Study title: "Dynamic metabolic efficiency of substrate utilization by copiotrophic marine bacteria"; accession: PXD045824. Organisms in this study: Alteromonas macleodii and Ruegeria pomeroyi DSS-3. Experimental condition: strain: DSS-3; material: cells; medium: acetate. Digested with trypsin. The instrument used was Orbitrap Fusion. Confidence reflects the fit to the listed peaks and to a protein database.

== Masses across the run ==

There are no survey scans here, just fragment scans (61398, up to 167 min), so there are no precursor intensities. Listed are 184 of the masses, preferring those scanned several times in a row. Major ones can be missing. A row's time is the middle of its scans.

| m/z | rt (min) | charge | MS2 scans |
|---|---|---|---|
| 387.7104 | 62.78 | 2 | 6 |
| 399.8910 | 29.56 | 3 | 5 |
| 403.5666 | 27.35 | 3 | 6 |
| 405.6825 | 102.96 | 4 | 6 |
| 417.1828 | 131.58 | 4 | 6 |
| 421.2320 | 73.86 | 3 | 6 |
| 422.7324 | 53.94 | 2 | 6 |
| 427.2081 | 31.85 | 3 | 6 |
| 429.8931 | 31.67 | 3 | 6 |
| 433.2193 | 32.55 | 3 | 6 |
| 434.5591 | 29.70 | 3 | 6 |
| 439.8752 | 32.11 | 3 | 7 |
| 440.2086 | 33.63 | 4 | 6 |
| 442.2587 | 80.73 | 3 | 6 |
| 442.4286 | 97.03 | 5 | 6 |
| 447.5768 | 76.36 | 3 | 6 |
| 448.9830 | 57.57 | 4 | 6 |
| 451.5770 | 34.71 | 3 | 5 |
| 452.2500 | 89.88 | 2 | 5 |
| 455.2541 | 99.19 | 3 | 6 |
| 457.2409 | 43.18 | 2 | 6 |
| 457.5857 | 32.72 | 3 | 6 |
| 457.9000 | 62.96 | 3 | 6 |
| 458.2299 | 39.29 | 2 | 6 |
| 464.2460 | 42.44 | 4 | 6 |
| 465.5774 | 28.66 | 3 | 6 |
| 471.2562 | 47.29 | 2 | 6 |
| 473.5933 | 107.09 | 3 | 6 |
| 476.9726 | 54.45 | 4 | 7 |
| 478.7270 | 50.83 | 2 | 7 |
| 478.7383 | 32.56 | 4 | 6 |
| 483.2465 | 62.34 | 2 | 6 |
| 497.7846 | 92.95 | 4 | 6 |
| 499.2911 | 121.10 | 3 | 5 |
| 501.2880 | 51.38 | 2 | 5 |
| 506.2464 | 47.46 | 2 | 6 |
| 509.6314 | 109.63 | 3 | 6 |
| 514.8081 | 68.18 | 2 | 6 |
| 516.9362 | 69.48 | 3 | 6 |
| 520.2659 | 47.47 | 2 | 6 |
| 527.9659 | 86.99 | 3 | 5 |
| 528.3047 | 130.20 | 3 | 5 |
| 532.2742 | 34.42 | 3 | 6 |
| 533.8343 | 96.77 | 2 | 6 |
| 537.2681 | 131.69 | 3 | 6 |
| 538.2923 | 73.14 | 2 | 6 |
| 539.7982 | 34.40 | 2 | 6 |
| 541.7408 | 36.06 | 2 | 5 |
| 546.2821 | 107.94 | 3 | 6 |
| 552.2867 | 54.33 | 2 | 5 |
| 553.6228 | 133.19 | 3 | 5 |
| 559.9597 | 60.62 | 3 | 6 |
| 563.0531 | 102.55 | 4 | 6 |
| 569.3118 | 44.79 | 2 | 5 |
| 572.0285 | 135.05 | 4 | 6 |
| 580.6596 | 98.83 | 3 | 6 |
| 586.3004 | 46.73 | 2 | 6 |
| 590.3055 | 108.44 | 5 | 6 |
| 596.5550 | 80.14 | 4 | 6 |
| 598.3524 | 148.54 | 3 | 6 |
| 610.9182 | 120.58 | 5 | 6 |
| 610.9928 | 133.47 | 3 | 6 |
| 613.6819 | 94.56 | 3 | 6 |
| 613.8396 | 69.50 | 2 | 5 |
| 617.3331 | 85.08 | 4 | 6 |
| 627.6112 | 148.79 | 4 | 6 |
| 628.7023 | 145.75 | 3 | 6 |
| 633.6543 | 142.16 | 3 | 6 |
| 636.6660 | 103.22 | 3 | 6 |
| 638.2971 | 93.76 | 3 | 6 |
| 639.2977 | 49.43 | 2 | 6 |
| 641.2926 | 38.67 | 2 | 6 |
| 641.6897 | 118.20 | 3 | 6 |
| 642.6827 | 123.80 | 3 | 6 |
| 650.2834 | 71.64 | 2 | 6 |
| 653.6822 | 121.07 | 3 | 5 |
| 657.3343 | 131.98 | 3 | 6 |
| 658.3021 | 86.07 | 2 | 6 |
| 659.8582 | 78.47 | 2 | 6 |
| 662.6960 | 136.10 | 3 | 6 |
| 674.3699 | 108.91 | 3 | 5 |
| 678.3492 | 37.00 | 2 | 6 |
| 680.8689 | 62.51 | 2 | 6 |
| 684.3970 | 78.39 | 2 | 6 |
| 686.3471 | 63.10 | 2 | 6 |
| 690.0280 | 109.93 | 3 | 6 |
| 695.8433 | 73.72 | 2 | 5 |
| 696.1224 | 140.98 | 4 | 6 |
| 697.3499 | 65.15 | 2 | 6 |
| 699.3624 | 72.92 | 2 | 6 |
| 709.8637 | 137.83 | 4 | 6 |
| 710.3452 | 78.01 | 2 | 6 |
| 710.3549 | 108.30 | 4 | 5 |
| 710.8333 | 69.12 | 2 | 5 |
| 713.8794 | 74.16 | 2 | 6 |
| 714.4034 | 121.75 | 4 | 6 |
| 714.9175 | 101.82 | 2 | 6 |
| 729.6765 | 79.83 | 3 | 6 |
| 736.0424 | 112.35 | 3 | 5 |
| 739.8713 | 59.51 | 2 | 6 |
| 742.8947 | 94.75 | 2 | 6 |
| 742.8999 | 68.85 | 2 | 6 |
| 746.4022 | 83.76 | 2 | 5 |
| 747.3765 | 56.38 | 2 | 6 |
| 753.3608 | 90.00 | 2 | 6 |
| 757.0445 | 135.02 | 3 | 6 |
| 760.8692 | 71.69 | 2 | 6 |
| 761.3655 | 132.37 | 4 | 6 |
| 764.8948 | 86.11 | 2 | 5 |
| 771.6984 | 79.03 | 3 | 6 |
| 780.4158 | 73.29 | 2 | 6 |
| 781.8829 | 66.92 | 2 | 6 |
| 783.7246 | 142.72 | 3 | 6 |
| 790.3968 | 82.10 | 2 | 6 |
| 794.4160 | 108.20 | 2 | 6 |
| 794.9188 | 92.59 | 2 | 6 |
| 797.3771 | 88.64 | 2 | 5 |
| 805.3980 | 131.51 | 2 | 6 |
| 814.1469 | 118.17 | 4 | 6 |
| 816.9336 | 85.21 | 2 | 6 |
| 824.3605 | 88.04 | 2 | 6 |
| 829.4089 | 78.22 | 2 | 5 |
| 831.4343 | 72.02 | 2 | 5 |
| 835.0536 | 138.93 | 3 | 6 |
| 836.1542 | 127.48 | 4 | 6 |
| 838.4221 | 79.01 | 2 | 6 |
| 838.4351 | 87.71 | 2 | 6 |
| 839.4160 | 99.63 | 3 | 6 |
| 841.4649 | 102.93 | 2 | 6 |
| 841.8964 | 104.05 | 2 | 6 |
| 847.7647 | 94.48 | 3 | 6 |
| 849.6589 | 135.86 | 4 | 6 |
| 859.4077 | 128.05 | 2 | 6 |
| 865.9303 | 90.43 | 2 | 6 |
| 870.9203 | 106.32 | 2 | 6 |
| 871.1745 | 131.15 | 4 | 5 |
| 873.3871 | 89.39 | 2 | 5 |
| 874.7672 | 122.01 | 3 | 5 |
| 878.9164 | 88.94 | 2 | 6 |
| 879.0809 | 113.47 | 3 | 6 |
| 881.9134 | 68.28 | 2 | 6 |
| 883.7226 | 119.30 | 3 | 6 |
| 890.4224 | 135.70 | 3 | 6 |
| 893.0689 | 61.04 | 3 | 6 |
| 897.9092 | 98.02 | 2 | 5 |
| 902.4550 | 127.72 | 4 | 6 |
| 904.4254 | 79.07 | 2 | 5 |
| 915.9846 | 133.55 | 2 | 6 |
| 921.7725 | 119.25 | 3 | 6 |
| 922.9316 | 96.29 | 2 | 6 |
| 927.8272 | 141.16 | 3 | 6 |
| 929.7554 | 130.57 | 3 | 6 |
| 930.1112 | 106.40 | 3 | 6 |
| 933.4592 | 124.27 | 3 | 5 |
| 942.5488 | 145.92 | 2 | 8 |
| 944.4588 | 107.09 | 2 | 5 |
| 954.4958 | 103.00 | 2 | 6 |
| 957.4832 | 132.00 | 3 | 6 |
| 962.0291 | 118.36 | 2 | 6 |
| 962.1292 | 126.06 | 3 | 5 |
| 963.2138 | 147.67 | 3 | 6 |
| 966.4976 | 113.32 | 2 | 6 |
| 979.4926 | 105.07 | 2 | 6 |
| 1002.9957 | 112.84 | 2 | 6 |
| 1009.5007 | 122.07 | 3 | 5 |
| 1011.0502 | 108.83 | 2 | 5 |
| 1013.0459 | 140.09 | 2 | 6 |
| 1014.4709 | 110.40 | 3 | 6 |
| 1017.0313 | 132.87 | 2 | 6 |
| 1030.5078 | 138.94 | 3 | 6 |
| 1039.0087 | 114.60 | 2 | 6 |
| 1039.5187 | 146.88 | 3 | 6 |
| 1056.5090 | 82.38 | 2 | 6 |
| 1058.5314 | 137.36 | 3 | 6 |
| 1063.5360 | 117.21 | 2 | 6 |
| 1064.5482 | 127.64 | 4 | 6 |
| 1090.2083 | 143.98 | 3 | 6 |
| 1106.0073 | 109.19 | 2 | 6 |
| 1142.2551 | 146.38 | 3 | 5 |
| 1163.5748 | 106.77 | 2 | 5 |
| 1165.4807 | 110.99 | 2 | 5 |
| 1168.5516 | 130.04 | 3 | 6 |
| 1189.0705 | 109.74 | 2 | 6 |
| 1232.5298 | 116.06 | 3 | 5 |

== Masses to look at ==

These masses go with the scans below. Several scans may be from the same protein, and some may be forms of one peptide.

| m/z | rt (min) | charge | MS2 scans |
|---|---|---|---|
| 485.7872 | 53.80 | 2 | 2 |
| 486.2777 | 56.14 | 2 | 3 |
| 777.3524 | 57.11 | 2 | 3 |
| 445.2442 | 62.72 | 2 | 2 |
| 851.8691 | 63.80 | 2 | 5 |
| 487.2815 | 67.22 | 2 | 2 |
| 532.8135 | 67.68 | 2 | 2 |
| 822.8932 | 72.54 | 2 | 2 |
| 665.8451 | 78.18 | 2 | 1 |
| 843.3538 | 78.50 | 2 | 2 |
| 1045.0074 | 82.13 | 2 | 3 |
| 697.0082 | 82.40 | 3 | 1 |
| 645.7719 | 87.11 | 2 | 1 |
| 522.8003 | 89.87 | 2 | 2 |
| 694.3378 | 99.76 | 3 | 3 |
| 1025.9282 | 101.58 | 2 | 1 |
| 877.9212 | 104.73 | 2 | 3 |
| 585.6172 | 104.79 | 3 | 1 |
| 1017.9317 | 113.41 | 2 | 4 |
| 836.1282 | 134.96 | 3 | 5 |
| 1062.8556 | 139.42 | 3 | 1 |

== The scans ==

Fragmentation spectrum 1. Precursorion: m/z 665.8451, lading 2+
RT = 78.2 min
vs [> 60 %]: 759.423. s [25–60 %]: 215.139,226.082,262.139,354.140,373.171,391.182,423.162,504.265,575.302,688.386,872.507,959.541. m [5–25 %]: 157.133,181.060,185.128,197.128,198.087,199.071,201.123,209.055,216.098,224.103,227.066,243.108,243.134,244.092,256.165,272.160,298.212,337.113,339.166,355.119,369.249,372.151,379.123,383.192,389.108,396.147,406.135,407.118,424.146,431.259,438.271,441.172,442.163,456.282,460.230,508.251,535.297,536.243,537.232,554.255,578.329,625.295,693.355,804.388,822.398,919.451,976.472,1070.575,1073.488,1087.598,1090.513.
Peaks accounted for: [(262.139, "y2 +DK"), (391.182, "y3 +E"), (504.265, "y4 +I"), (575.302, "y5 +A"), (688.386, "y6 +L"), (759.423, "y7 +A"), (872.507, "y8 +I"), (959.541, "y9 +S"), (1087.598, "y10 +Q"), (244.092, "b2 +EN"), (372.151, "b3 +Q"), (373.171, "y3-18"), (1070.575, "y10-17"), (535.297, "y10-18(2+)"), (226.082, "b2-18"), (227.066, "b2-17"), (354.140, "b3-18"), (441.172, "b4-18"), (554.255, "b5-18"), (625.295, "b6-18"), (216.098, "a2"), (157.133, "IA-28 internal"), (185.128, "IA internal"), (201.123, "SI internal"), (243.108, "NQ internal"), (256.165, "ALA internal"), (272.160, "SIA internal"), (298.212, "IAL internal"), (369.249, "IALA internal")]
Call: ENQSIALAIEDK - 99%
Source protein: Protein RecA (recA, Q5LRU0)
Another precursor seems to contribute: EINGPEDFNGLK [z=2] - b2 243.134, y4 431.259, y5 578.329, y6 693.355, y7 822.398, y8 919.451, y9 976.472, y10 1090.513

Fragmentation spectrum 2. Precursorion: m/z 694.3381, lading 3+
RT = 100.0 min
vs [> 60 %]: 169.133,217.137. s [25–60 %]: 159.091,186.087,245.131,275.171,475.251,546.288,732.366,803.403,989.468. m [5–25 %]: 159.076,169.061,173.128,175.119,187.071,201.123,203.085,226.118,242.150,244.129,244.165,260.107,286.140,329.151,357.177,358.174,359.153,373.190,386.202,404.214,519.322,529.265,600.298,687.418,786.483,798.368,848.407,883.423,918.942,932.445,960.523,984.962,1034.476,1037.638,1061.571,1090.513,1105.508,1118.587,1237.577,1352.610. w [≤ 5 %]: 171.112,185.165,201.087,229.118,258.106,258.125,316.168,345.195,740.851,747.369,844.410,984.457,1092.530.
Peaks accounted for: [(275.171, "y3 +GAK"), (404.214, "y4 +E"), (475.251, "y5 +A"), (546.288, "y6 +A"), (732.366, "y7 +W"), (803.403, "y8 +A"), (932.445, "y9 +E"), (989.468, "y10 +G"), (1090.513, "y11 +T"), (1237.577, "y12 +F"), (1352.610, "y13 +D"), (740.851, "y14(2+) +K"), (798.368, "y15(2+) +D"), (883.423, "y17(2+) +GL"), (918.942, "y18(2+) +A"), (984.457, "y19(2+) +M"), (245.131, "b2 +IM"), (316.168, "b3 +A"), (373.190, "b4 +G"), (1092.530, "b10"), (201.123, "y2-17"), (386.202, "y4-18"), (529.265, "y6-17"), (358.174, "y7-17(2+)"), (217.137, "a2"), (345.195, "a4"), (159.076, "TG internal"), (169.061, "GE-18 internal"), (171.112, "GL internal"), (187.071, "GE internal"), (201.087, "EA internal"), (203.085, "MA internal"), (229.118, "LD internal"), (242.150, "AGL internal"), (244.129, "DK internal"), (258.106, "GEA internal"), (258.125, "AW internal"), (260.107, "MAG internal"), (286.140, "GLD internal"), (357.177, "AGLD internal"), (359.153, "DKD internal"), (159.091, "W immonium"), (984.962, "y19(2+) 13C")]
Call: IMAGLDKDFTGEAWAAEGAK - 99%
Source protein: Energy-dependent translational throttle protein EttA (ettA, Q5LW96)

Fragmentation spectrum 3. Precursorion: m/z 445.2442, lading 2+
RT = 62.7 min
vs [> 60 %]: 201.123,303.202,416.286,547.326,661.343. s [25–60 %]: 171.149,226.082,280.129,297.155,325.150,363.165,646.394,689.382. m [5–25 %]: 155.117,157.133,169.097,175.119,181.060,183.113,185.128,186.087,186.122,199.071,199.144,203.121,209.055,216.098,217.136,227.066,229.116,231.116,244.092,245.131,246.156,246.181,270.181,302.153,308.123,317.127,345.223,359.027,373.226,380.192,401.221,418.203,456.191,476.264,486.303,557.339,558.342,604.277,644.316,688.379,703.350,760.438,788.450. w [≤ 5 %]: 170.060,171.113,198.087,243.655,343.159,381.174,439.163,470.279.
Peaks accounted for: [(246.181, "y2 +VK"), (303.202, "y3 +G"), (416.286, "y4 +L"), (547.326, "y5 +M"), (646.394, "y6 +V"), (760.438, "y7 +N"), (244.092, "b2 +EN"), (343.159, "b3 +V"), (226.082, "b2-18"), (227.066, "b2-17"), (325.150, "b3-18"), (456.191, "b4-18"), (216.098, "a2"), (270.181, "LGV internal"), (302.153, "MLG internal")]
Call: ENVMLGVK - 99%
Source protein: Energy-dependent translational throttle protein EttA (ettA, Q5LW96)
Another precursor seems to contribute: VVMAPLTR [z=2] - y1 175.119, b2 199.144, b4 401.221, y4 486.303, y5 557.339, y6 688.379

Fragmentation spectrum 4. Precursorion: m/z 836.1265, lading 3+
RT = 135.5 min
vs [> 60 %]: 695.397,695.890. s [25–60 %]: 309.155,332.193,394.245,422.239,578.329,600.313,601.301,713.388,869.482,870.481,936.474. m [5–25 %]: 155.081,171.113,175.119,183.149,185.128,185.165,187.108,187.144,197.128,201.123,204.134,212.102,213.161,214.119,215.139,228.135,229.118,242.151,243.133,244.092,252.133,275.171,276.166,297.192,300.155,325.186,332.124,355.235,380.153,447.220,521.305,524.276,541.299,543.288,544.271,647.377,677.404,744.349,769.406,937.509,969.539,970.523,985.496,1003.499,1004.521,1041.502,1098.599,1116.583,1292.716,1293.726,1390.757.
Peaks accounted for: [(204.134, "y2 +GK"), (275.171, "y3 +A"), (332.193, "y4 +G"), (447.220, "y5 +N[+0.9840]"), (544.271, "y6 +P"), (601.301, "y7 +G"), (870.481, "y10 +GVI"), (969.539, "y11 +V"), (1293.726, "y15"), (1390.757, "y16 +P"), (695.890, "y16(2+)"), (869.482, "y19(2+) +FSL"), (242.151, "b2 +QL"), (355.235, "b3 +I"), (541.299, "b5 +EG"), (769.406, "b7 +LD"), (1003.499, "b9 +FS"), (1116.583, "b10 +L"), (187.108, "y2-17"), (524.276, "b5-17"), (985.496, "b9-18"), (1098.599, "b10-18"), (155.081, "PG internal"), (171.113, "GL internal"), (185.165, "IV-28 internal"), (201.123, "SL internal"), (212.102, "PGG internal"), (213.161, "IV internal"), (215.139, "IE-28 internal"), (228.135, "GGI internal"), (229.118, "LD internal"), (243.133, "IE internal"), (244.092, "N[+0.9840]GA internal"), (252.133, "PPG internal"), (300.155, "IEG internal"), (309.155, "PPGG internal"), (325.186, "PGGI internal"), (422.239, "PPGGI internal"), (521.305, "PPGGIV internal")]
Call: QLIEGLDFSLPPGGIVGVIGPN[+0.9840]GAGK - 65%
Source protein: Energy-dependent translational throttle protein EttA (ettA, Q5LW96), if the peptide is right

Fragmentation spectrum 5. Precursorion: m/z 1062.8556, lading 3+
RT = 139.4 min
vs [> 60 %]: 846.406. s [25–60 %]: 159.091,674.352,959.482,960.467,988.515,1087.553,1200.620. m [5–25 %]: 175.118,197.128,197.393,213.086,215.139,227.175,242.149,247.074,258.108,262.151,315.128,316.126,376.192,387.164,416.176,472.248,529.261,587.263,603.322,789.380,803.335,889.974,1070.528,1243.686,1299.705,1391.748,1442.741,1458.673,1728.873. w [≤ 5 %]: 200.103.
Peaks accounted for: [(175.118, "y1 +R"), (262.151, "y2 +S"), (376.192, "y3 +N"), (603.322, "y5 +QV"), (674.352, "y6 +A"), (789.380, "y7 +D"), (846.406, "y8 +G"), (959.482, "y9 +L"), (1087.553, "y10 +Q"), (1200.620, "y11 +I"), (1442.741, "y13 +EI"), (1728.873, "y17"), (472.248, "b4"), (587.263, "b5 +D"), (1458.673, "b13"), (1070.528, "y10-17"), (197.128, "IT-18 internal"), (200.103, "AQ internal"), (215.139, "IT internal"), (227.175, "II internal"), (242.149, "IQ internal"), (258.108, "GAE internal"), (315.128, "DAQ internal"), (316.126, "WE internal"), (387.164, "WEA internal"), (416.176, "KDGD internal"), (159.091, "W immonium")]
Call: DDLKDGDTVWEAITGGAEIIQLGDAQVNSR - 90%
Source protein: Energy-dependent translational throttle protein EttA (ettA, Q5LW96)

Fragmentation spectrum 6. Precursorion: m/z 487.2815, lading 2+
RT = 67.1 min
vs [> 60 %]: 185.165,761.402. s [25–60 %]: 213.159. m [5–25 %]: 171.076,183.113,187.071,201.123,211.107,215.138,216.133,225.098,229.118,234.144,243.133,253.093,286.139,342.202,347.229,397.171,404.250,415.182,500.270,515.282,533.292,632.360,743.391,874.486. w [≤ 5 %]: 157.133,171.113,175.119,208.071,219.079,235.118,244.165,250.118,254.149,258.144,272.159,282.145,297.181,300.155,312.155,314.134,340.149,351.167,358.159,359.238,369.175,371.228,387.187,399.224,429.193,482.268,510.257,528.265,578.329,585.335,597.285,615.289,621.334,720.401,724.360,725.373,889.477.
Peaks accounted for: [(234.144, "y2 +SK"), (347.229, "y3 +L"), (404.250, "y4 +G"), (533.292, "y5 +E"), (632.360, "y6 +V"), (761.402, "y7 +E"), (874.486, "y8 +I"), (213.159, "b2 +VI"), (342.202, "b3 +E"), (216.133, "y2-18"), (515.282, "y5-18"), (258.144, "y5-18(2+)"), (743.391, "y7-18"), (185.165, "a2"), (171.113, "GL internal"), (183.113, "LS-18 internal"), (187.071, "EG internal"), (201.123, "LS internal"), (211.107, "EV-18 internal"), (215.138, "IE-28 internal"), (229.118, "EV internal"), (243.133, "IE internal"), (282.145, "EGL-18 internal"), (286.139, "VEG internal"), (300.155, "EGL internal"), (340.149, "EVE-18 internal"), (358.159, "EVE internal"), (387.187, "EGLS internal"), (399.224, "VEGL internal"), (415.182, "EVEG internal")]
Call: VIEVEGLSK - 99%
Source protein: Energy-dependent translational throttle protein EttA (ettA, Q5LW96)

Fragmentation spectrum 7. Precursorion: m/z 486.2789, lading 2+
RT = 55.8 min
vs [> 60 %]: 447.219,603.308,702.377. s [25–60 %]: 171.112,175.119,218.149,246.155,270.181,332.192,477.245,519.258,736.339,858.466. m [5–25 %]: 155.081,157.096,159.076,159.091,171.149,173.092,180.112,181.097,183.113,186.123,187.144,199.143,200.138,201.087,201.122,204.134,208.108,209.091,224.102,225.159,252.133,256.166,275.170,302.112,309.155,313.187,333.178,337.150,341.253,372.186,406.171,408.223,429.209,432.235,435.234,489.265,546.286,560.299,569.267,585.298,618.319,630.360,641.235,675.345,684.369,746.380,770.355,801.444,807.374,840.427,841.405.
Peaks accounted for: [(204.134, "y2 +GK"), (275.170, "y3 +A"), (332.192, "y4 +G"), (447.219, "y5 +N[+0.9840]"), (546.286, "y6 +V"), (603.308, "y7 +G"), (702.377, "y8 +V"), (801.444, "y9 +V"), (858.466, "y10 +G"), (171.112, "b2 +IG"), (270.181, "b3 +V"), (186.123, "y2-18"), (157.096, "GV internal"), (171.149, "VV-28 internal"), (199.143, "VV internal"), (256.166, "GVV internal"), (313.187, "GVVG internal")]
Call: IGVVGVN[+0.9840]GAGK - 99%
Source protein: Energy-dependent translational throttle protein EttA (ettA, Q5LW96)

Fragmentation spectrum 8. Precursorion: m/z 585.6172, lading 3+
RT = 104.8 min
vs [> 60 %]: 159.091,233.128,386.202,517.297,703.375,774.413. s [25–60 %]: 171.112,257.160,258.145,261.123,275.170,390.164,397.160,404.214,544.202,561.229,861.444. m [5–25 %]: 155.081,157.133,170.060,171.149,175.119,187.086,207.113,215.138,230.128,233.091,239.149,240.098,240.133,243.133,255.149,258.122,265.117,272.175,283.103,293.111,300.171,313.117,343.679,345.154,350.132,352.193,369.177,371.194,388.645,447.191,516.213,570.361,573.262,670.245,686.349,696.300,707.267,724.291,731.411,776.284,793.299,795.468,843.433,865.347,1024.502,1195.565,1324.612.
Peaks accounted for: [(275.170, "y2 +QK"), (404.214, "y3 +E"), (517.297, "y4 +L"), (703.375, "y5 +W"), (352.193, "y5(2+)"), (774.413, "y6 +A"), (861.444, "y7 +S"), (1024.502, "y8 +Y"), (1195.565, "y10 +GN"), (1324.612, "y11 +E"), (171.112, "b2 +GI"), (257.160, "y2-18"), (258.145, "y2-17"), (386.202, "y3-18"), (686.349, "y5-17"), (343.679, "y5-17(2+)"), (843.433, "y7-18"), (215.138, "LE-28 internal"), (230.128, "AW-28 internal"), (233.128, "PY-28 internal"), (243.133, "LE internal"), (258.122, "AW internal"), (261.123, "PY internal"), (265.117, "YE-28 internal"), (272.175, "WL-28 internal"), (293.111, "YE internal"), (300.171, "WL internal"), (345.154, "SAW internal"), (350.132, "YEG internal"), (371.194, "LEQ internal"), (390.164, "PYE internal"), (561.229, "PYEGN internal"), (724.291, "PYEGNY internal"), (159.091, "W immonium")]
Call: GIPYEGNYSAWLEQK - 99%
Source protein: Energy-dependent translational throttle protein EttA (ettA, Q5LW96)

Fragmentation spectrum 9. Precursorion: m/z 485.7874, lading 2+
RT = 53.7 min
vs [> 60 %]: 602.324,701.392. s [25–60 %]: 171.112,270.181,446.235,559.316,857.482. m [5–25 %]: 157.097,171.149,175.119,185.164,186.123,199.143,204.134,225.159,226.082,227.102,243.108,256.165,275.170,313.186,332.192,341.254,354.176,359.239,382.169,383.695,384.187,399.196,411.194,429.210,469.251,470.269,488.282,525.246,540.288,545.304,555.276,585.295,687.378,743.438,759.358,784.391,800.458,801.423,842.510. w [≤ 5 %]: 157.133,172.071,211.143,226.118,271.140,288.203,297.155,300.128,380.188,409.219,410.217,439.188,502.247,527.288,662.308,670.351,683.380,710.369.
Relative to scan 7, this peptide measures about 0.98 Da lighter. Recurring here: that scan's b2, b3, y2, y3 and y4. Shifted by that mass: that scan's y5 to 446.235, y6 to 545.304, y7 to 602.324, y8 to 701.392, y9 to 800.458.
Peaks accounted for: [(204.134, "y2 +GK"), (275.170, "y3 +A"), (332.192, "y4 +G"), (446.235, "y5 +N"), (545.304, "y6 +V"), (602.324, "y7 +G"), (701.392, "y8 +V"), (800.458, "y9 +V"), (857.482, "y10 +G"), (171.112, "b2 +IG"), (270.181, "b3 +V"), (186.123, "y2-18"), (429.210, "y5-17"), (585.295, "y7-17"), (157.097, "GV internal"), (171.149, "VV-28 internal"), (172.071, "NG internal"), (199.143, "VV internal"), (243.108, "NGA internal"), (256.165, "GVV internal"), (271.140, "GVN internal"), (300.128, "NGAG internal"), (313.186, "GVVG internal")]
Call: IGVVGVNGAGK - 99%
Source protein: Energy-dependent translational throttle protein EttA (ettA, Q5LW96)
Another precursor seems to contribute: GLNQAEALR [z=2] - y1 175.119, y2 288.203, y3 359.239, y4 488.282, y5 559.316, y6 687.378, y7 801.423

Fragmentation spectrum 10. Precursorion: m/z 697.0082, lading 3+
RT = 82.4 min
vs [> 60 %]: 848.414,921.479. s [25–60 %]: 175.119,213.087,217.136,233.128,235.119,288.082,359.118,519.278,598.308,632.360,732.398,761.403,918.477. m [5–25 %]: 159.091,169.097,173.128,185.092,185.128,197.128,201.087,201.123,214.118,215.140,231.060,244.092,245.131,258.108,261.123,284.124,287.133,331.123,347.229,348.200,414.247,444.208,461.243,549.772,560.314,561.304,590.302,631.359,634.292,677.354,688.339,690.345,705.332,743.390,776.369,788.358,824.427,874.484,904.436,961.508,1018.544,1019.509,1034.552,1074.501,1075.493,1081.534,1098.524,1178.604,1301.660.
Peaks accounted for: [(347.229, "y3 +TVK"), (519.278, "y5 +GD"), (632.360, "y6 +I"), (761.403, "y7 +E"), (874.484, "y8 +I"), (961.508, "y9 +S"), (1018.544, "y10 +G"), (1301.660, "y13 +PDA"), (245.131, "b2 +MI"), (788.358, "b7"), (743.390, "y7-18"), (217.136, "a2"), (244.092, "DAG internal"), (284.124, "PDA internal"), (287.133, "TGQ internal"), (331.123, "DAGS internal")]
Call: MITGQEQPDAGSIEIGDTVK - 90%
Source protein: Energy-dependent translational throttle protein EttA (ettA, Q5LW96)

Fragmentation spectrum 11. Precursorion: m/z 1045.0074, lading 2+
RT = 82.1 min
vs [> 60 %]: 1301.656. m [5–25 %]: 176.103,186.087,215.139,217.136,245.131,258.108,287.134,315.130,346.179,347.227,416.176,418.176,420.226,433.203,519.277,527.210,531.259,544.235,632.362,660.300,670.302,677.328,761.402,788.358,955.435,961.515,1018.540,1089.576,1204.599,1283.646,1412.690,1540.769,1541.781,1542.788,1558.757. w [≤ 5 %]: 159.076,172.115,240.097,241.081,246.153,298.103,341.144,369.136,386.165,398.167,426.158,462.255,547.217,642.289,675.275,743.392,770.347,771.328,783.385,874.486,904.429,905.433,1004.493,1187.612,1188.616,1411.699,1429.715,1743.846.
Same neutral mass as scan 10, in a different charge state and at about the same time. Recurring here: scan 10's y3, y5, y6, y7, y8, y9, y10 and y13.
Peaks accounted for: [(347.227, "y3 +TVK"), (462.255, "y4 +D"), (519.277, "y5 +G"), (632.362, "y6 +I"), (761.402, "y7 +E"), (874.486, "y8 +I"), (961.515, "y9 +S"), (1018.540, "y10 +G"), (1089.576, "y11 +A"), (1204.599, "y12 +D"), (1301.656, "y13 +P"), (1429.715, "y14 +Q"), (1558.757, "y15 +E"), (1743.846, "y17 +GQ"), (245.131, "b2 +MI"), (346.179, "b3 +T"), (531.259, "b5 +GQ"), (660.300, "b6 +E"), (788.358, "b7 +Q"), (743.392, "y7-18"), (1283.646, "y13-18"), (1411.699, "y14-18"), (1412.690, "y14-17"), (642.289, "b6-18"), (770.347, "b7-18"), (771.328, "b7-17"), (217.136, "a2"), (159.076, "TG internal"), (186.087, "GQ internal"), (215.139, "IT internal"), (240.097, "QE-18 internal"), (258.108, "QE internal"), (287.134, "TGQ internal"), (315.130, "GQE internal"), (341.144, "QPD internal"), (386.165, "QEQ internal"), (416.176, "TGQE internal")]
Call: MITGQEQPDAGSIEIGDTVK - 99%
Source protein: Energy-dependent translational throttle protein EttA (ettA, Q5LW96)

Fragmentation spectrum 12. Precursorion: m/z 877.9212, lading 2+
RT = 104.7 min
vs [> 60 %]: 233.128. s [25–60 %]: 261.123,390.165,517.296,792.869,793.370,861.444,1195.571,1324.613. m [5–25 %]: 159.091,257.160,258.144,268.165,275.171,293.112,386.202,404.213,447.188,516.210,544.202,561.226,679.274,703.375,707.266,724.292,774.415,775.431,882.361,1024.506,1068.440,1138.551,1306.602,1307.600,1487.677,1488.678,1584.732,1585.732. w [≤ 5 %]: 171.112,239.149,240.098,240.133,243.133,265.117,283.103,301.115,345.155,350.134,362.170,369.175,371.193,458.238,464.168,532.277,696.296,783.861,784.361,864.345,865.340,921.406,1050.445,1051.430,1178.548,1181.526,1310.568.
The same neutral mass as scan 8, in a different charge state and at about the same time. The peaks in common include scan 8's y3, y4, y5, y6, y7, y8, y10 and y11.
Peaks accounted for: [(275.171, "y2 +QK"), (404.213, "y3 +E"), (517.296, "y4 +L"), (703.375, "y5 +W"), (774.415, "y6 +A"), (861.444, "y7 +S"), (1024.506, "y8 +Y"), (1138.551, "y9 +N"), (1195.571, "y10 +G"), (1324.613, "y11 +E"), (1487.677, "y12 +Y"), (1584.732, "y13 +P"), (792.869, "y13(2+)"), (171.112, "b2 +GI"), (268.165, "b3 +P"), (257.160, "y2-18"), (258.144, "y2-17"), (386.202, "y3-18"), (1178.548, "y10-17"), (1306.602, "y11-18"), (783.861, "y13-18(2+)"), (784.361, "y13-17(2+)"), (233.128, "PY-28 internal"), (243.133, "LE internal"), (261.123, "PY internal"), (265.117, "YE-28 internal"), (283.103, "EGN-18 internal"), (293.112, "YE internal"), (301.115, "EGN internal"), (345.155, "SAW internal"), (350.134, "YEG internal"), (371.193, "LEQ internal"), (390.165, "PYE internal"), (447.188, "PYEG internal"), (458.238, "SAWL internal"), (561.226, "PYEGN internal"), (724.292, "PYEGNY internal"), (159.091, "W immonium"), (793.370, "y13(2+) 13C"), (1307.600, "y11-18 13C"), (1488.678, "y12 13C"), (1585.732, "y13 13C")]
Call: GIPYEGNYSAWLEQK - 99%
Source protein: Energy-dependent translational throttle protein EttA (ettA, Q5LW96)

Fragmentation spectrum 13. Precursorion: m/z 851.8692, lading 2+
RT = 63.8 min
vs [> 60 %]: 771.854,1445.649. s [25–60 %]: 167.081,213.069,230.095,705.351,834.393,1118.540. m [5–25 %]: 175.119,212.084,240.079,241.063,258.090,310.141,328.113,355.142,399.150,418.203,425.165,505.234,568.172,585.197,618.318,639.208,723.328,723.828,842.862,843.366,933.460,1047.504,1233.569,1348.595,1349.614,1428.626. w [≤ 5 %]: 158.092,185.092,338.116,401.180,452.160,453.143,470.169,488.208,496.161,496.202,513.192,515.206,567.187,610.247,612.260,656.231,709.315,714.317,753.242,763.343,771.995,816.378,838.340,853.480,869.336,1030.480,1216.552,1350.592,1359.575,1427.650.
Peaks accounted for: [(175.119, "y1 +R"), (418.203, "y4 +GGE"), (505.234, "y5 +S"), (618.318, "y6 +L"), (705.351, "y7 +S"), (834.393, "y8 +E"), (933.460, "y9 +V"), (1047.504, "y10 +N"), (1118.540, "y11 +A"), (1233.569, "y12 +D"), (1348.595, "y13 +D"), (1445.649, "y14 +P"), (723.328, "y14(2+)"), (771.854, "y15(2+) +P"), (258.090, "b2 +C[+57.0215]P"), (355.142, "b3 +P"), (470.169, "b4 +D"), (585.197, "b5 +D"), (656.231, "b6 +A"), (869.336, "b8 +NV"), (158.092, "y1-17"), (401.180, "y4-17"), (488.208, "y5-17"), (816.378, "y8-18"), (1030.480, "y10-17"), (1428.626, "y14-17"), (714.317, "y14-18(2+)"), (763.343, "y15-17(2+)"), (240.079, "b2-18"), (452.160, "b4-18"), (567.187, "b5-18"), (753.242, "b7-17"), (230.095, "a2"), (842.862, "precursor-18(2+)"), (310.141, "PPD internal"), (328.113, "PDD internal"), (399.150, "PDDA internal"), (425.165, "PPDD internal"), (496.202, "PPDDA internal"), (513.192, "PDDAN internal"), (610.247, "PPDDAN internal"), (612.260, "PDDANV internal"), (723.828, "y14(2+) 13C")]
Call: C[+57.0215]PPDDANVESLSGGER - 99%
Source protein: Energy-dependent translational throttle protein EttA (ettA, Q5LW96)

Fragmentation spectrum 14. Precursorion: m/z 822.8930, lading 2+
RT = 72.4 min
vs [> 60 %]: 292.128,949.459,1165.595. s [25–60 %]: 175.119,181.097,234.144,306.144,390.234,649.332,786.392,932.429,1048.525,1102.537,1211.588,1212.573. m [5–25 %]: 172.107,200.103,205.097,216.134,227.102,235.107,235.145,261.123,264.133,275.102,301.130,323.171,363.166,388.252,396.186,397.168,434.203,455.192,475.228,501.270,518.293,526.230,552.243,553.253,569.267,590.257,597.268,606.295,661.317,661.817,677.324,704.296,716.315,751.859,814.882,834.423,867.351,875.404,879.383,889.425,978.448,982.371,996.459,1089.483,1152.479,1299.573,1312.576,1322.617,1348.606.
Peaks accounted for: [(234.144, "y2 +SK"), (390.234, "y4 +GV"), (518.293, "y5 +Q"), (649.332, "y6 +M"), (786.392, "y7 +H"), (949.459, "y8 +Y"), (475.228, "y8(2+)"), (1048.525, "y9 +V"), (1211.588, "y10 +Y"), (606.295, "y10(2+)"), (751.859, "y12(2+) +YQ"), (306.144, "b3 +AAY"), (434.203, "b4 +Q"), (597.268, "b5 +Y"), (996.459, "b8 +VYH"), (1312.576, "b11 +MQG"), (216.134, "y2-18"), (501.270, "y5-17"), (932.429, "y8-17"), (1322.617, "y11-17"), (661.317, "y11-18(2+)"), (661.817, "y11-17(2+)"), (978.448, "b8-18"), (235.107, "AY internal"), (264.133, "YQ-28 internal"), (292.128, "YQ internal"), (301.130, "YH internal"), (363.166, "AYQ internal"), (455.192, "YQY internal"), (526.230, "AYQY internal")]
Call: AAYQYVYHMQGVSK - 99%
Source protein: Energy-dependent translational throttle protein EttA (ettA, Q5LW96)

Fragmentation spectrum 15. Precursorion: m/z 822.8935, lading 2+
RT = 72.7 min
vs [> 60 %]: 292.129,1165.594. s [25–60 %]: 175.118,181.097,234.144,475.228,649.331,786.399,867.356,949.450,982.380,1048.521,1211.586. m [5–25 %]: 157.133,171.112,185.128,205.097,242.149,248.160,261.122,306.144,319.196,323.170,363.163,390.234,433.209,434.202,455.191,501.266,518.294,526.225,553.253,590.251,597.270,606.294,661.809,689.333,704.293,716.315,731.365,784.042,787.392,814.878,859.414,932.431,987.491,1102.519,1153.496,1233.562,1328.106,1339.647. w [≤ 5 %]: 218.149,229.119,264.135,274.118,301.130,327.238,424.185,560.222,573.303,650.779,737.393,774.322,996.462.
Same precursor as scan 14 and at about the same time. The peaks in common include scan 14's y5, y6, y7, y8, y8(2+), y9, y10 and y10(2+).
Peaks accounted for: [(234.144, "y2 +SK"), (390.234, "y4 +GV"), (518.294, "y5 +Q"), (649.331, "y6 +M"), (786.399, "y7 +H"), (949.450, "y8 +Y"), (475.228, "y8(2+)"), (1048.521, "y9 +V"), (1211.586, "y10 +Y"), (606.294, "y10(2+)"), (1339.647, "y11 +Q"), (787.392, "y13(2+) +AY"), (306.144, "b3 +AAY"), (434.202, "b4 +Q"), (597.270, "b5 +Y"), (859.414, "b7 +VY"), (996.462, "b8 +H"), (501.266, "y5-17"), (932.431, "y8-17"), (661.809, "y11-17(2+)"), (363.163, "AYQ internal"), (455.191, "YQY internal"), (526.225, "AYQY internal")]
Call: AAYQYVYHMQGVSK - 99%
Source protein: Energy-dependent translational throttle protein EttA (ettA, Q5LW96)

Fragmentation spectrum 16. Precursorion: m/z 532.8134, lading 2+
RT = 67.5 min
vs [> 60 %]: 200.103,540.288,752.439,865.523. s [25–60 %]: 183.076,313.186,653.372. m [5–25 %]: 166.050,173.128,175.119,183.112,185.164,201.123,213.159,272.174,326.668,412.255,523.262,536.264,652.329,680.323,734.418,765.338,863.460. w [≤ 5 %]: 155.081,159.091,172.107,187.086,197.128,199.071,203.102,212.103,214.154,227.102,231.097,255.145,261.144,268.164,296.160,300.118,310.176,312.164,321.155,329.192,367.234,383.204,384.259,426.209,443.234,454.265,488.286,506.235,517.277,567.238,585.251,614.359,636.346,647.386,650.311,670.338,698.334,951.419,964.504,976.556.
Peaks accounted for: [(175.119, "y1 +R"), (272.174, "y2 +P"), (329.192, "y3 +G"), (443.234, "y4 +N"), (540.288, "y5 +P"), (653.372, "y6 +I"), (752.439, "y7 +V"), (865.523, "y8 +I"), (200.103, "b2 +AQ"), (313.186, "b3 +I"), (412.255, "b4 +V"), (255.145, "y2-17"), (312.164, "y3-17"), (426.209, "y4-17"), (523.262, "y5-17"), (636.346, "y6-17"), (976.556, "y9-17"), (183.076, "b2-17"), (296.160, "b3-17"), (172.107, "a2"), (384.259, "a4"), (155.081, "GP internal"), (185.164, "IV-28 internal"), (212.103, "PN internal"), (213.159, "IV internal")]
Call: AQIVIPNGPR - 99%
Source protein: Energy-dependent translational throttle protein EttA (ettA, Q5LW96)

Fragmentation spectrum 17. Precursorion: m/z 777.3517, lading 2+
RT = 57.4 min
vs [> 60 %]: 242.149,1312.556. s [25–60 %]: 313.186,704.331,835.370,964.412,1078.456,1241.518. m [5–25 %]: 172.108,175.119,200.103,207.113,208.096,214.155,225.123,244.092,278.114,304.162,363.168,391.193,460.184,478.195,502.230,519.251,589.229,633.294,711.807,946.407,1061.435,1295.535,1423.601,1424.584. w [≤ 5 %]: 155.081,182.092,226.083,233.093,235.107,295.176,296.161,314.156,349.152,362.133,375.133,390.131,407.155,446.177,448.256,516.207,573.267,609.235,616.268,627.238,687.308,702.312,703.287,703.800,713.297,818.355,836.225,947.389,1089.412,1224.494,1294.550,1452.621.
Peaks accounted for: [(175.119, "y1 +R"), (304.162, "y2 +E"), (391.193, "y3 +S"), (519.251, "y4 +Q"), (633.294, "y5 +N"), (704.331, "y6 +A"), (835.370, "y7 +M"), (964.412, "y8 +E"), (1078.456, "y9 +N"), (1241.518, "y10 +Y"), (1312.556, "y11 +A"), (242.149, "b2 +IQ"), (313.186, "b3 +A"), (616.268, "y5-17"), (687.308, "y6-17"), (946.407, "y8-18"), (947.389, "y8-17"), (1061.435, "y9-17"), (1224.494, "y10-17"), (1294.550, "y11-18"), (1295.535, "y11-17"), (711.807, "y12-18(2+)"), (225.123, "b2-17"), (295.176, "b3-18"), (296.161, "b3-17"), (573.267, "b5-17"), (702.312, "b6-17"), (214.155, "a2"), (172.108, "QA-28 internal"), (200.103, "QA internal"), (207.113, "AY-28 internal"), (226.083, "NE-18 internal"), (235.107, "AY internal"), (244.092, "NE internal"), (278.114, "YN internal"), (349.152, "AYN internal"), (363.168, "QAY internal"), (375.133, "NEM internal"), (407.155, "YNE internal"), (478.195, "AYNE internal")]
Call: IQAYNEMANQSER - 99%
Source protein: Energy-dependent translational throttle protein EttA (ettA, Q5LW96)

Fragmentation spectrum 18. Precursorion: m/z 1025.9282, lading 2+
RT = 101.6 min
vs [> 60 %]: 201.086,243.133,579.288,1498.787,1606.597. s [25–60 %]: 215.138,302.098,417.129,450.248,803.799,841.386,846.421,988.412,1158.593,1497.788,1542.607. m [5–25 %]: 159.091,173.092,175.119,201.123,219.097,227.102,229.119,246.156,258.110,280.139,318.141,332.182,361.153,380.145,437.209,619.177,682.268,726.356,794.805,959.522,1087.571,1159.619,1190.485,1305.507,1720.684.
Peaks accounted for: [(219.097, "y2 +EA"), (332.182, "y3 +L"), (280.139, "b3 +AAH"), (450.248, "b5 +GL"), (579.288, "b6 +E"), (726.356, "b7 +F"), (841.386, "b8 +D"), (988.412, "b9 +M[+15.9949]"), (1190.485, "b11 +SD"), (1305.507, "b12 +D"), (1606.597, "b15 +GED"), (803.799, "b15(2+)"), (201.086, "y2-18"), (1542.607, "b15-64"), (794.805, "b15-18(2+)"), (201.123, "DI-28 internal"), (215.138, "LE-28 internal"), (229.119, "DI internal"), (243.133, "LE internal"), (302.098, "DGE internal")]
Call: AAHGLEFDM[+15.9949]SDDGEDILEA - 99%
Source protein: Protein RecA (recA, Q5LRU0)

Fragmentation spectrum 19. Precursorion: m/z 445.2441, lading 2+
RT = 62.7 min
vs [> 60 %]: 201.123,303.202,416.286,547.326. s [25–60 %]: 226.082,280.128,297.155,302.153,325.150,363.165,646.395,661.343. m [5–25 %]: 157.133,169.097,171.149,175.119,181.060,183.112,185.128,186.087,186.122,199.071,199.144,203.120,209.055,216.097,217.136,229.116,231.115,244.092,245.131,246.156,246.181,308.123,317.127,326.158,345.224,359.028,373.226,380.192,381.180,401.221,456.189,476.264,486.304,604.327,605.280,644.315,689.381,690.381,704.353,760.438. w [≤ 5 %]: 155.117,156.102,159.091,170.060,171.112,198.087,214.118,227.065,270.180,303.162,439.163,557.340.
Same precursor as scan 3 and at about the same time. The peaks in common include that scan's b2, y2, y3, y4, y5, y6 and y7.
Peaks accounted for: [(246.181, "y2 +VK"), (303.202, "y3 +G"), (416.286, "y4 +L"), (547.326, "y5 +M"), (646.395, "y6 +V"), (760.438, "y7 +N"), (244.092, "b2 +EN"), (226.082, "b2-18"), (227.065, "b2-17"), (325.150, "b3-18"), (456.189, "b4-18"), (216.097, "a2"), (171.112, "LG internal"), (186.122, "NV-28 internal"), (203.120, "VM-28 internal"), (214.118, "NV internal"), (217.136, "ML-28 internal"), (231.115, "VM internal"), (245.131, "ML internal"), (270.180, "LGV internal"), (302.153, "MLG internal"), (401.221, "VMLG internal")]
Call: ENVMLGVK - 99%
Source protein: Energy-dependent translational throttle protein EttA (ettA, Q5LW96)

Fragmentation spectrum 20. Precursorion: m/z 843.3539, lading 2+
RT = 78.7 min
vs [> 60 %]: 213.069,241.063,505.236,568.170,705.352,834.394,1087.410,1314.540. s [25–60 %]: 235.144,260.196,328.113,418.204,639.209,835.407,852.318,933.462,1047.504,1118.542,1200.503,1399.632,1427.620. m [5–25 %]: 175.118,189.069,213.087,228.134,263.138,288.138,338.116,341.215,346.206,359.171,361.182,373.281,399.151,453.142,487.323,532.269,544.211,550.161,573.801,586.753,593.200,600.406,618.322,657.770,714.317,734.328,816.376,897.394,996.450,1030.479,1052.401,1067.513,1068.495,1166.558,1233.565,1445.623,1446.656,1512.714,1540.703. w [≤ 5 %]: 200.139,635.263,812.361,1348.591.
Compared with scan 13, the neutral mass is about 17.03 Da lighter. Recurring here: that scan's y6, y7, y8, y9, y10, y11, y12 and y13. Moved by the same mass: that scan's b2 to 241.063, b3 to 338.116, b4 to 453.142, b5 to 568.170, b6 to 639.209.
Peaks accounted for: [(175.118, "y1 +R"), (361.182, "y3 +GE"), (418.204, "y4 +G"), (505.236, "y5 +S"), (618.322, "y6 +L"), (705.352, "y7 +S"), (834.394, "y8 +E"), (933.462, "y9 +V"), (1047.504, "y10 +N"), (1118.542, "y11 +A"), (1233.565, "y12 +D"), (1348.591, "y13 +D"), (241.063, "b2 +C[+39.9949]P"), (338.116, "b3 +P"), (453.142, "b4 +D"), (568.170, "b5 +D"), (639.209, "b6 +A"), (852.318, "b8 +NV"), (816.376, "y8-18"), (1030.479, "y10-17"), (714.317, "y14-18(2+)"), (550.161, "b5-18"), (213.069, "a2"), (213.087, "PD internal"), (328.113, "PDD internal"), (399.151, "PDDA internal")]
Call: C[+39.9949]PPDDANVESLSGGER - 75%
Source protein: Energy-dependent translational throttle protein EttA (ettA, Q5LW96), if the peptide is right

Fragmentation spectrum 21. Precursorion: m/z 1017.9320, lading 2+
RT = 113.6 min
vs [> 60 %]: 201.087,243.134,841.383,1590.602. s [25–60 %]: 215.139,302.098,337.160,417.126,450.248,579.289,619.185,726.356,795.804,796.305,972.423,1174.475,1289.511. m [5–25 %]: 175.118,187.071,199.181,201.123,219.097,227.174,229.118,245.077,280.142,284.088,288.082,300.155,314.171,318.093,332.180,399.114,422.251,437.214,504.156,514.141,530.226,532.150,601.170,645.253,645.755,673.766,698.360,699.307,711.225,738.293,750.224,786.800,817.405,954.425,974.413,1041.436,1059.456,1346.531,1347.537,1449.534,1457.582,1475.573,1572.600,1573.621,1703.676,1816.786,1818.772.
Relative to scan 18, this peptide measures about 15.99 Da lighter. The peaks in common include scan 18's b3, b5, b6, b7, b8, y2 and y3. Moved by the same mass, divided by the ion's charge: that scan's b9 to 972.423, b11 to 1174.475, b12 to 1289.511, b15 to 1590.602, b15(2+) to 795.804.
Peaks accounted for: [(219.097, "y2 +EA"), (332.180, "y3 +L"), (280.142, "b3 +AAH"), (337.160, "b4 +G"), (450.248, "b5 +L"), (579.289, "b6 +E"), (726.356, "b7 +F"), (841.383, "b8 +D"), (972.423, "b9 +M"), (1059.456, "b10 +S"), (530.226, "b10(2+)"), (1174.475, "b11 +D"), (1289.511, "b12 +D"), (645.253, "b12(2+)"), (1346.531, "b13 +G"), (673.766, "b13(2+)"), (1475.573, "b14 +E"), (738.293, "b14(2+)"), (1590.602, "b15 +D"), (795.804, "b15(2+)"), (1703.676, "b16 +I"), (1816.786, "b17 +L"), (201.087, "y2-18"), (314.171, "y3-18"), (954.425, "b9-18"), (1041.436, "b10-18"), (1457.582, "b14-18"), (1572.600, "b15-18"), (786.800, "b15-18(2+)"), (422.251, "a5"), (698.360, "a7"), (187.071, "GE internal"), (199.181, "IL-28 internal"), (201.123, "DI-28 internal"), (215.139, "LE-28 internal"), (227.174, "IL internal"), (229.118, "DI internal"), (243.134, "LE internal"), (245.077, "ED internal"), (284.088, "DGE-18 internal"), (288.082, "DDG internal"), (300.155, "GLE internal"), (302.098, "DGE internal"), (318.093, "SDD internal"), (417.126, "DDGE internal"), (437.214, "HGLE internal"), (645.755, "b12(2+) 13C"), (796.305, "b15(2+) 13C"), (1347.537, "b13 13C")]
Call: AAHGLEFDMSDDGEDILEA - 99%
Source protein: Protein RecA (recA, Q5LRU0)

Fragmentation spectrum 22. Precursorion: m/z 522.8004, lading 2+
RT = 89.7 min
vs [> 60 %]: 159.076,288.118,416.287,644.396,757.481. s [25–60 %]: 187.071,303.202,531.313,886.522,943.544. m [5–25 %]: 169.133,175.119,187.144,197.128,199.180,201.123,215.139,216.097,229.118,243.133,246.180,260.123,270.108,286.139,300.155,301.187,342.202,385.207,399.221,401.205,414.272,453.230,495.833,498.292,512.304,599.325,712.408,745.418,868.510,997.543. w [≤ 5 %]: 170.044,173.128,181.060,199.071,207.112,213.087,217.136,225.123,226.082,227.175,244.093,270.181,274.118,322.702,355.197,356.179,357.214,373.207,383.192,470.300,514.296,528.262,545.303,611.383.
Peaks accounted for: [(246.180, "y2 +VK"), (303.202, "y3 +G"), (416.287, "y4 +L"), (531.313, "y5 +D"), (644.396, "y6 +L"), (322.702, "y6(2+)"), (757.481, "y7 +L"), (886.522, "y8 +E"), (943.544, "y9 +G"), (159.076, "b2 +TG"), (288.118, "b3 +E"), (401.205, "b4 +L"), (868.510, "y8-18"), (270.108, "b3-18"), (383.192, "b4-18"), (260.123, "a3"), (373.207, "a4"), (187.071, "GE internal"), (199.180, "LL-28 internal"), (201.123, "LD-28 internal"), (215.139, "EL-28 internal"), (225.123, "EL-18 internal"), (227.175, "LL internal"), (229.118, "LD internal"), (243.133, "EL internal"), (270.181, "LGV internal"), (286.139, "DLG internal"), (300.155, "GEL internal"), (342.202, "LLD internal"), (385.207, "DLGV internal"), (399.221, "LDLG internal")]
Call: TGELLDLGVK - 99%
Source protein: Protein RecA (recA, Q5LRU0)

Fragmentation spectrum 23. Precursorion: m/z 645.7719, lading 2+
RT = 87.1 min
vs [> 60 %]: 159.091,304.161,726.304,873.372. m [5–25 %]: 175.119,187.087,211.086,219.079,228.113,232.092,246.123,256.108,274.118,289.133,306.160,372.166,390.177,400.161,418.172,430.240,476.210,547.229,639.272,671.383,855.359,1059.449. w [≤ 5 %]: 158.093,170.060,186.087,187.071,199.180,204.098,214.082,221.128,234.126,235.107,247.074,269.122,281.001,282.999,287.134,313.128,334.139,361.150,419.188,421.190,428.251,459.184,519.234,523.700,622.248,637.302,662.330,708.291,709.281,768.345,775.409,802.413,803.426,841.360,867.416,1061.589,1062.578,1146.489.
Peaks accounted for: [(175.119, "y1 +R"), (304.161, "y2 +E"), (419.188, "y3 +D"), (476.210, "y4 +G"), (639.272, "y5 +Y"), (726.304, "y6 +S"), (873.372, "y7 +F"), (1059.449, "y8 +W"), (1146.489, "y9 +S"), (232.092, "b3 +SGS"), (418.172, "b4 +W"), (158.093, "y1-17"), (287.134, "y2-17"), (459.184, "y4-17"), (622.248, "y5-17"), (708.291, "y6-18"), (709.281, "y6-17"), (855.359, "y7-18"), (214.082, "b3-18"), (400.161, "b4-18"), (547.229, "b5-18"), (204.098, "a3"), (390.177, "a4"), (235.107, "FS internal"), (246.123, "SW-28 internal"), (256.108, "SW-18 internal"), (274.118, "SW internal"), (159.091, "W immonium")]
Call: SGSWFSYGDER - 99%
Source protein: Protein RecA (recA, Q5LRU0)

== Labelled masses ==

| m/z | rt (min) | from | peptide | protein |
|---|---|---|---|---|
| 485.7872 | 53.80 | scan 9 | IGVVGVNGAGK | ettA |
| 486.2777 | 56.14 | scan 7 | IGVVGVN[+0.9840]GAGK | ettA |
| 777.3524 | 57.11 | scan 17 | IQAYNEMANQSER | ettA |
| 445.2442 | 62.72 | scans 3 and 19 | ENVMLGVK | ettA |
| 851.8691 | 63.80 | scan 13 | C[+57.0215]PPDDANVESLSGGER | ettA |
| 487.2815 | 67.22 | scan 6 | VIEVEGLSK | ettA |
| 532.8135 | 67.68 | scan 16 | AQIVIPNGPR | ettA |
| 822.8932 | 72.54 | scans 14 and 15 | AAYQYVYHMQGVSK | ettA |
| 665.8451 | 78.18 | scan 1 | ENQSIALAIEDK | recA |
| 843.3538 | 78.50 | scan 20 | C[+39.9949]PPDDANVESLSGGER (uncertain) | ettA, if the peptide is right |
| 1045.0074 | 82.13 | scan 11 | MITGQEQPDAGSIEIGDTVK | ettA |
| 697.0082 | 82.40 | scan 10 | MITGQEQPDAGSIEIGDTVK | ettA |
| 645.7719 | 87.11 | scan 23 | SGSWFSYGDER | recA |
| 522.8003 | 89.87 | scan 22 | TGELLDLGVK | recA |
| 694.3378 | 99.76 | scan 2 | IMAGLDKDFTGEAWAAEGAK | ettA |
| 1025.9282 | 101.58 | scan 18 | AAHGLEFDM[+15.9949]SDDGEDILEA | recA |
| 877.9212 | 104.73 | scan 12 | GIPYEGNYSAWLEQK | ettA |
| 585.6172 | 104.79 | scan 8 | GIPYEGNYSAWLEQK | ettA |
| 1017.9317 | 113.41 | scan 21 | AAHGLEFDMSDDGEDILEA | recA |
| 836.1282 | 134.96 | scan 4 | QLIEGLDFSLPPGGIVGVIGPN[+0.9840]GAGK (uncertain) | ettA, if the peptide is right |
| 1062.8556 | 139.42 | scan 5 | DDLKDGDTVWEAITGGAEIIQLGDAQVNSR | ettA |

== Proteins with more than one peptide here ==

- Scans 1, 18, 21, 22 and 23: 4 peptides of Protein RecA (recA, Q5LRU0). These scans cover residues 275-284, 291-301, 315-326 and 329-347 of its 347 residues.
- Scans 2, 3, 5, 6, 7, 8, 9, 10, 11, 12, 13, 14, 15, 16, 17 and 19: 11 peptides of Energy-dependent translational throttle protein EttA (ettA, Q5LW96). These scans cover residues 2-15, 37-47, 53-72, 90-97, 149-164, 233-247, 287-299, 305-314, 319-327, 364-383 and 392-421 of its 551 residues. Scans 4 and 20 may belong here too.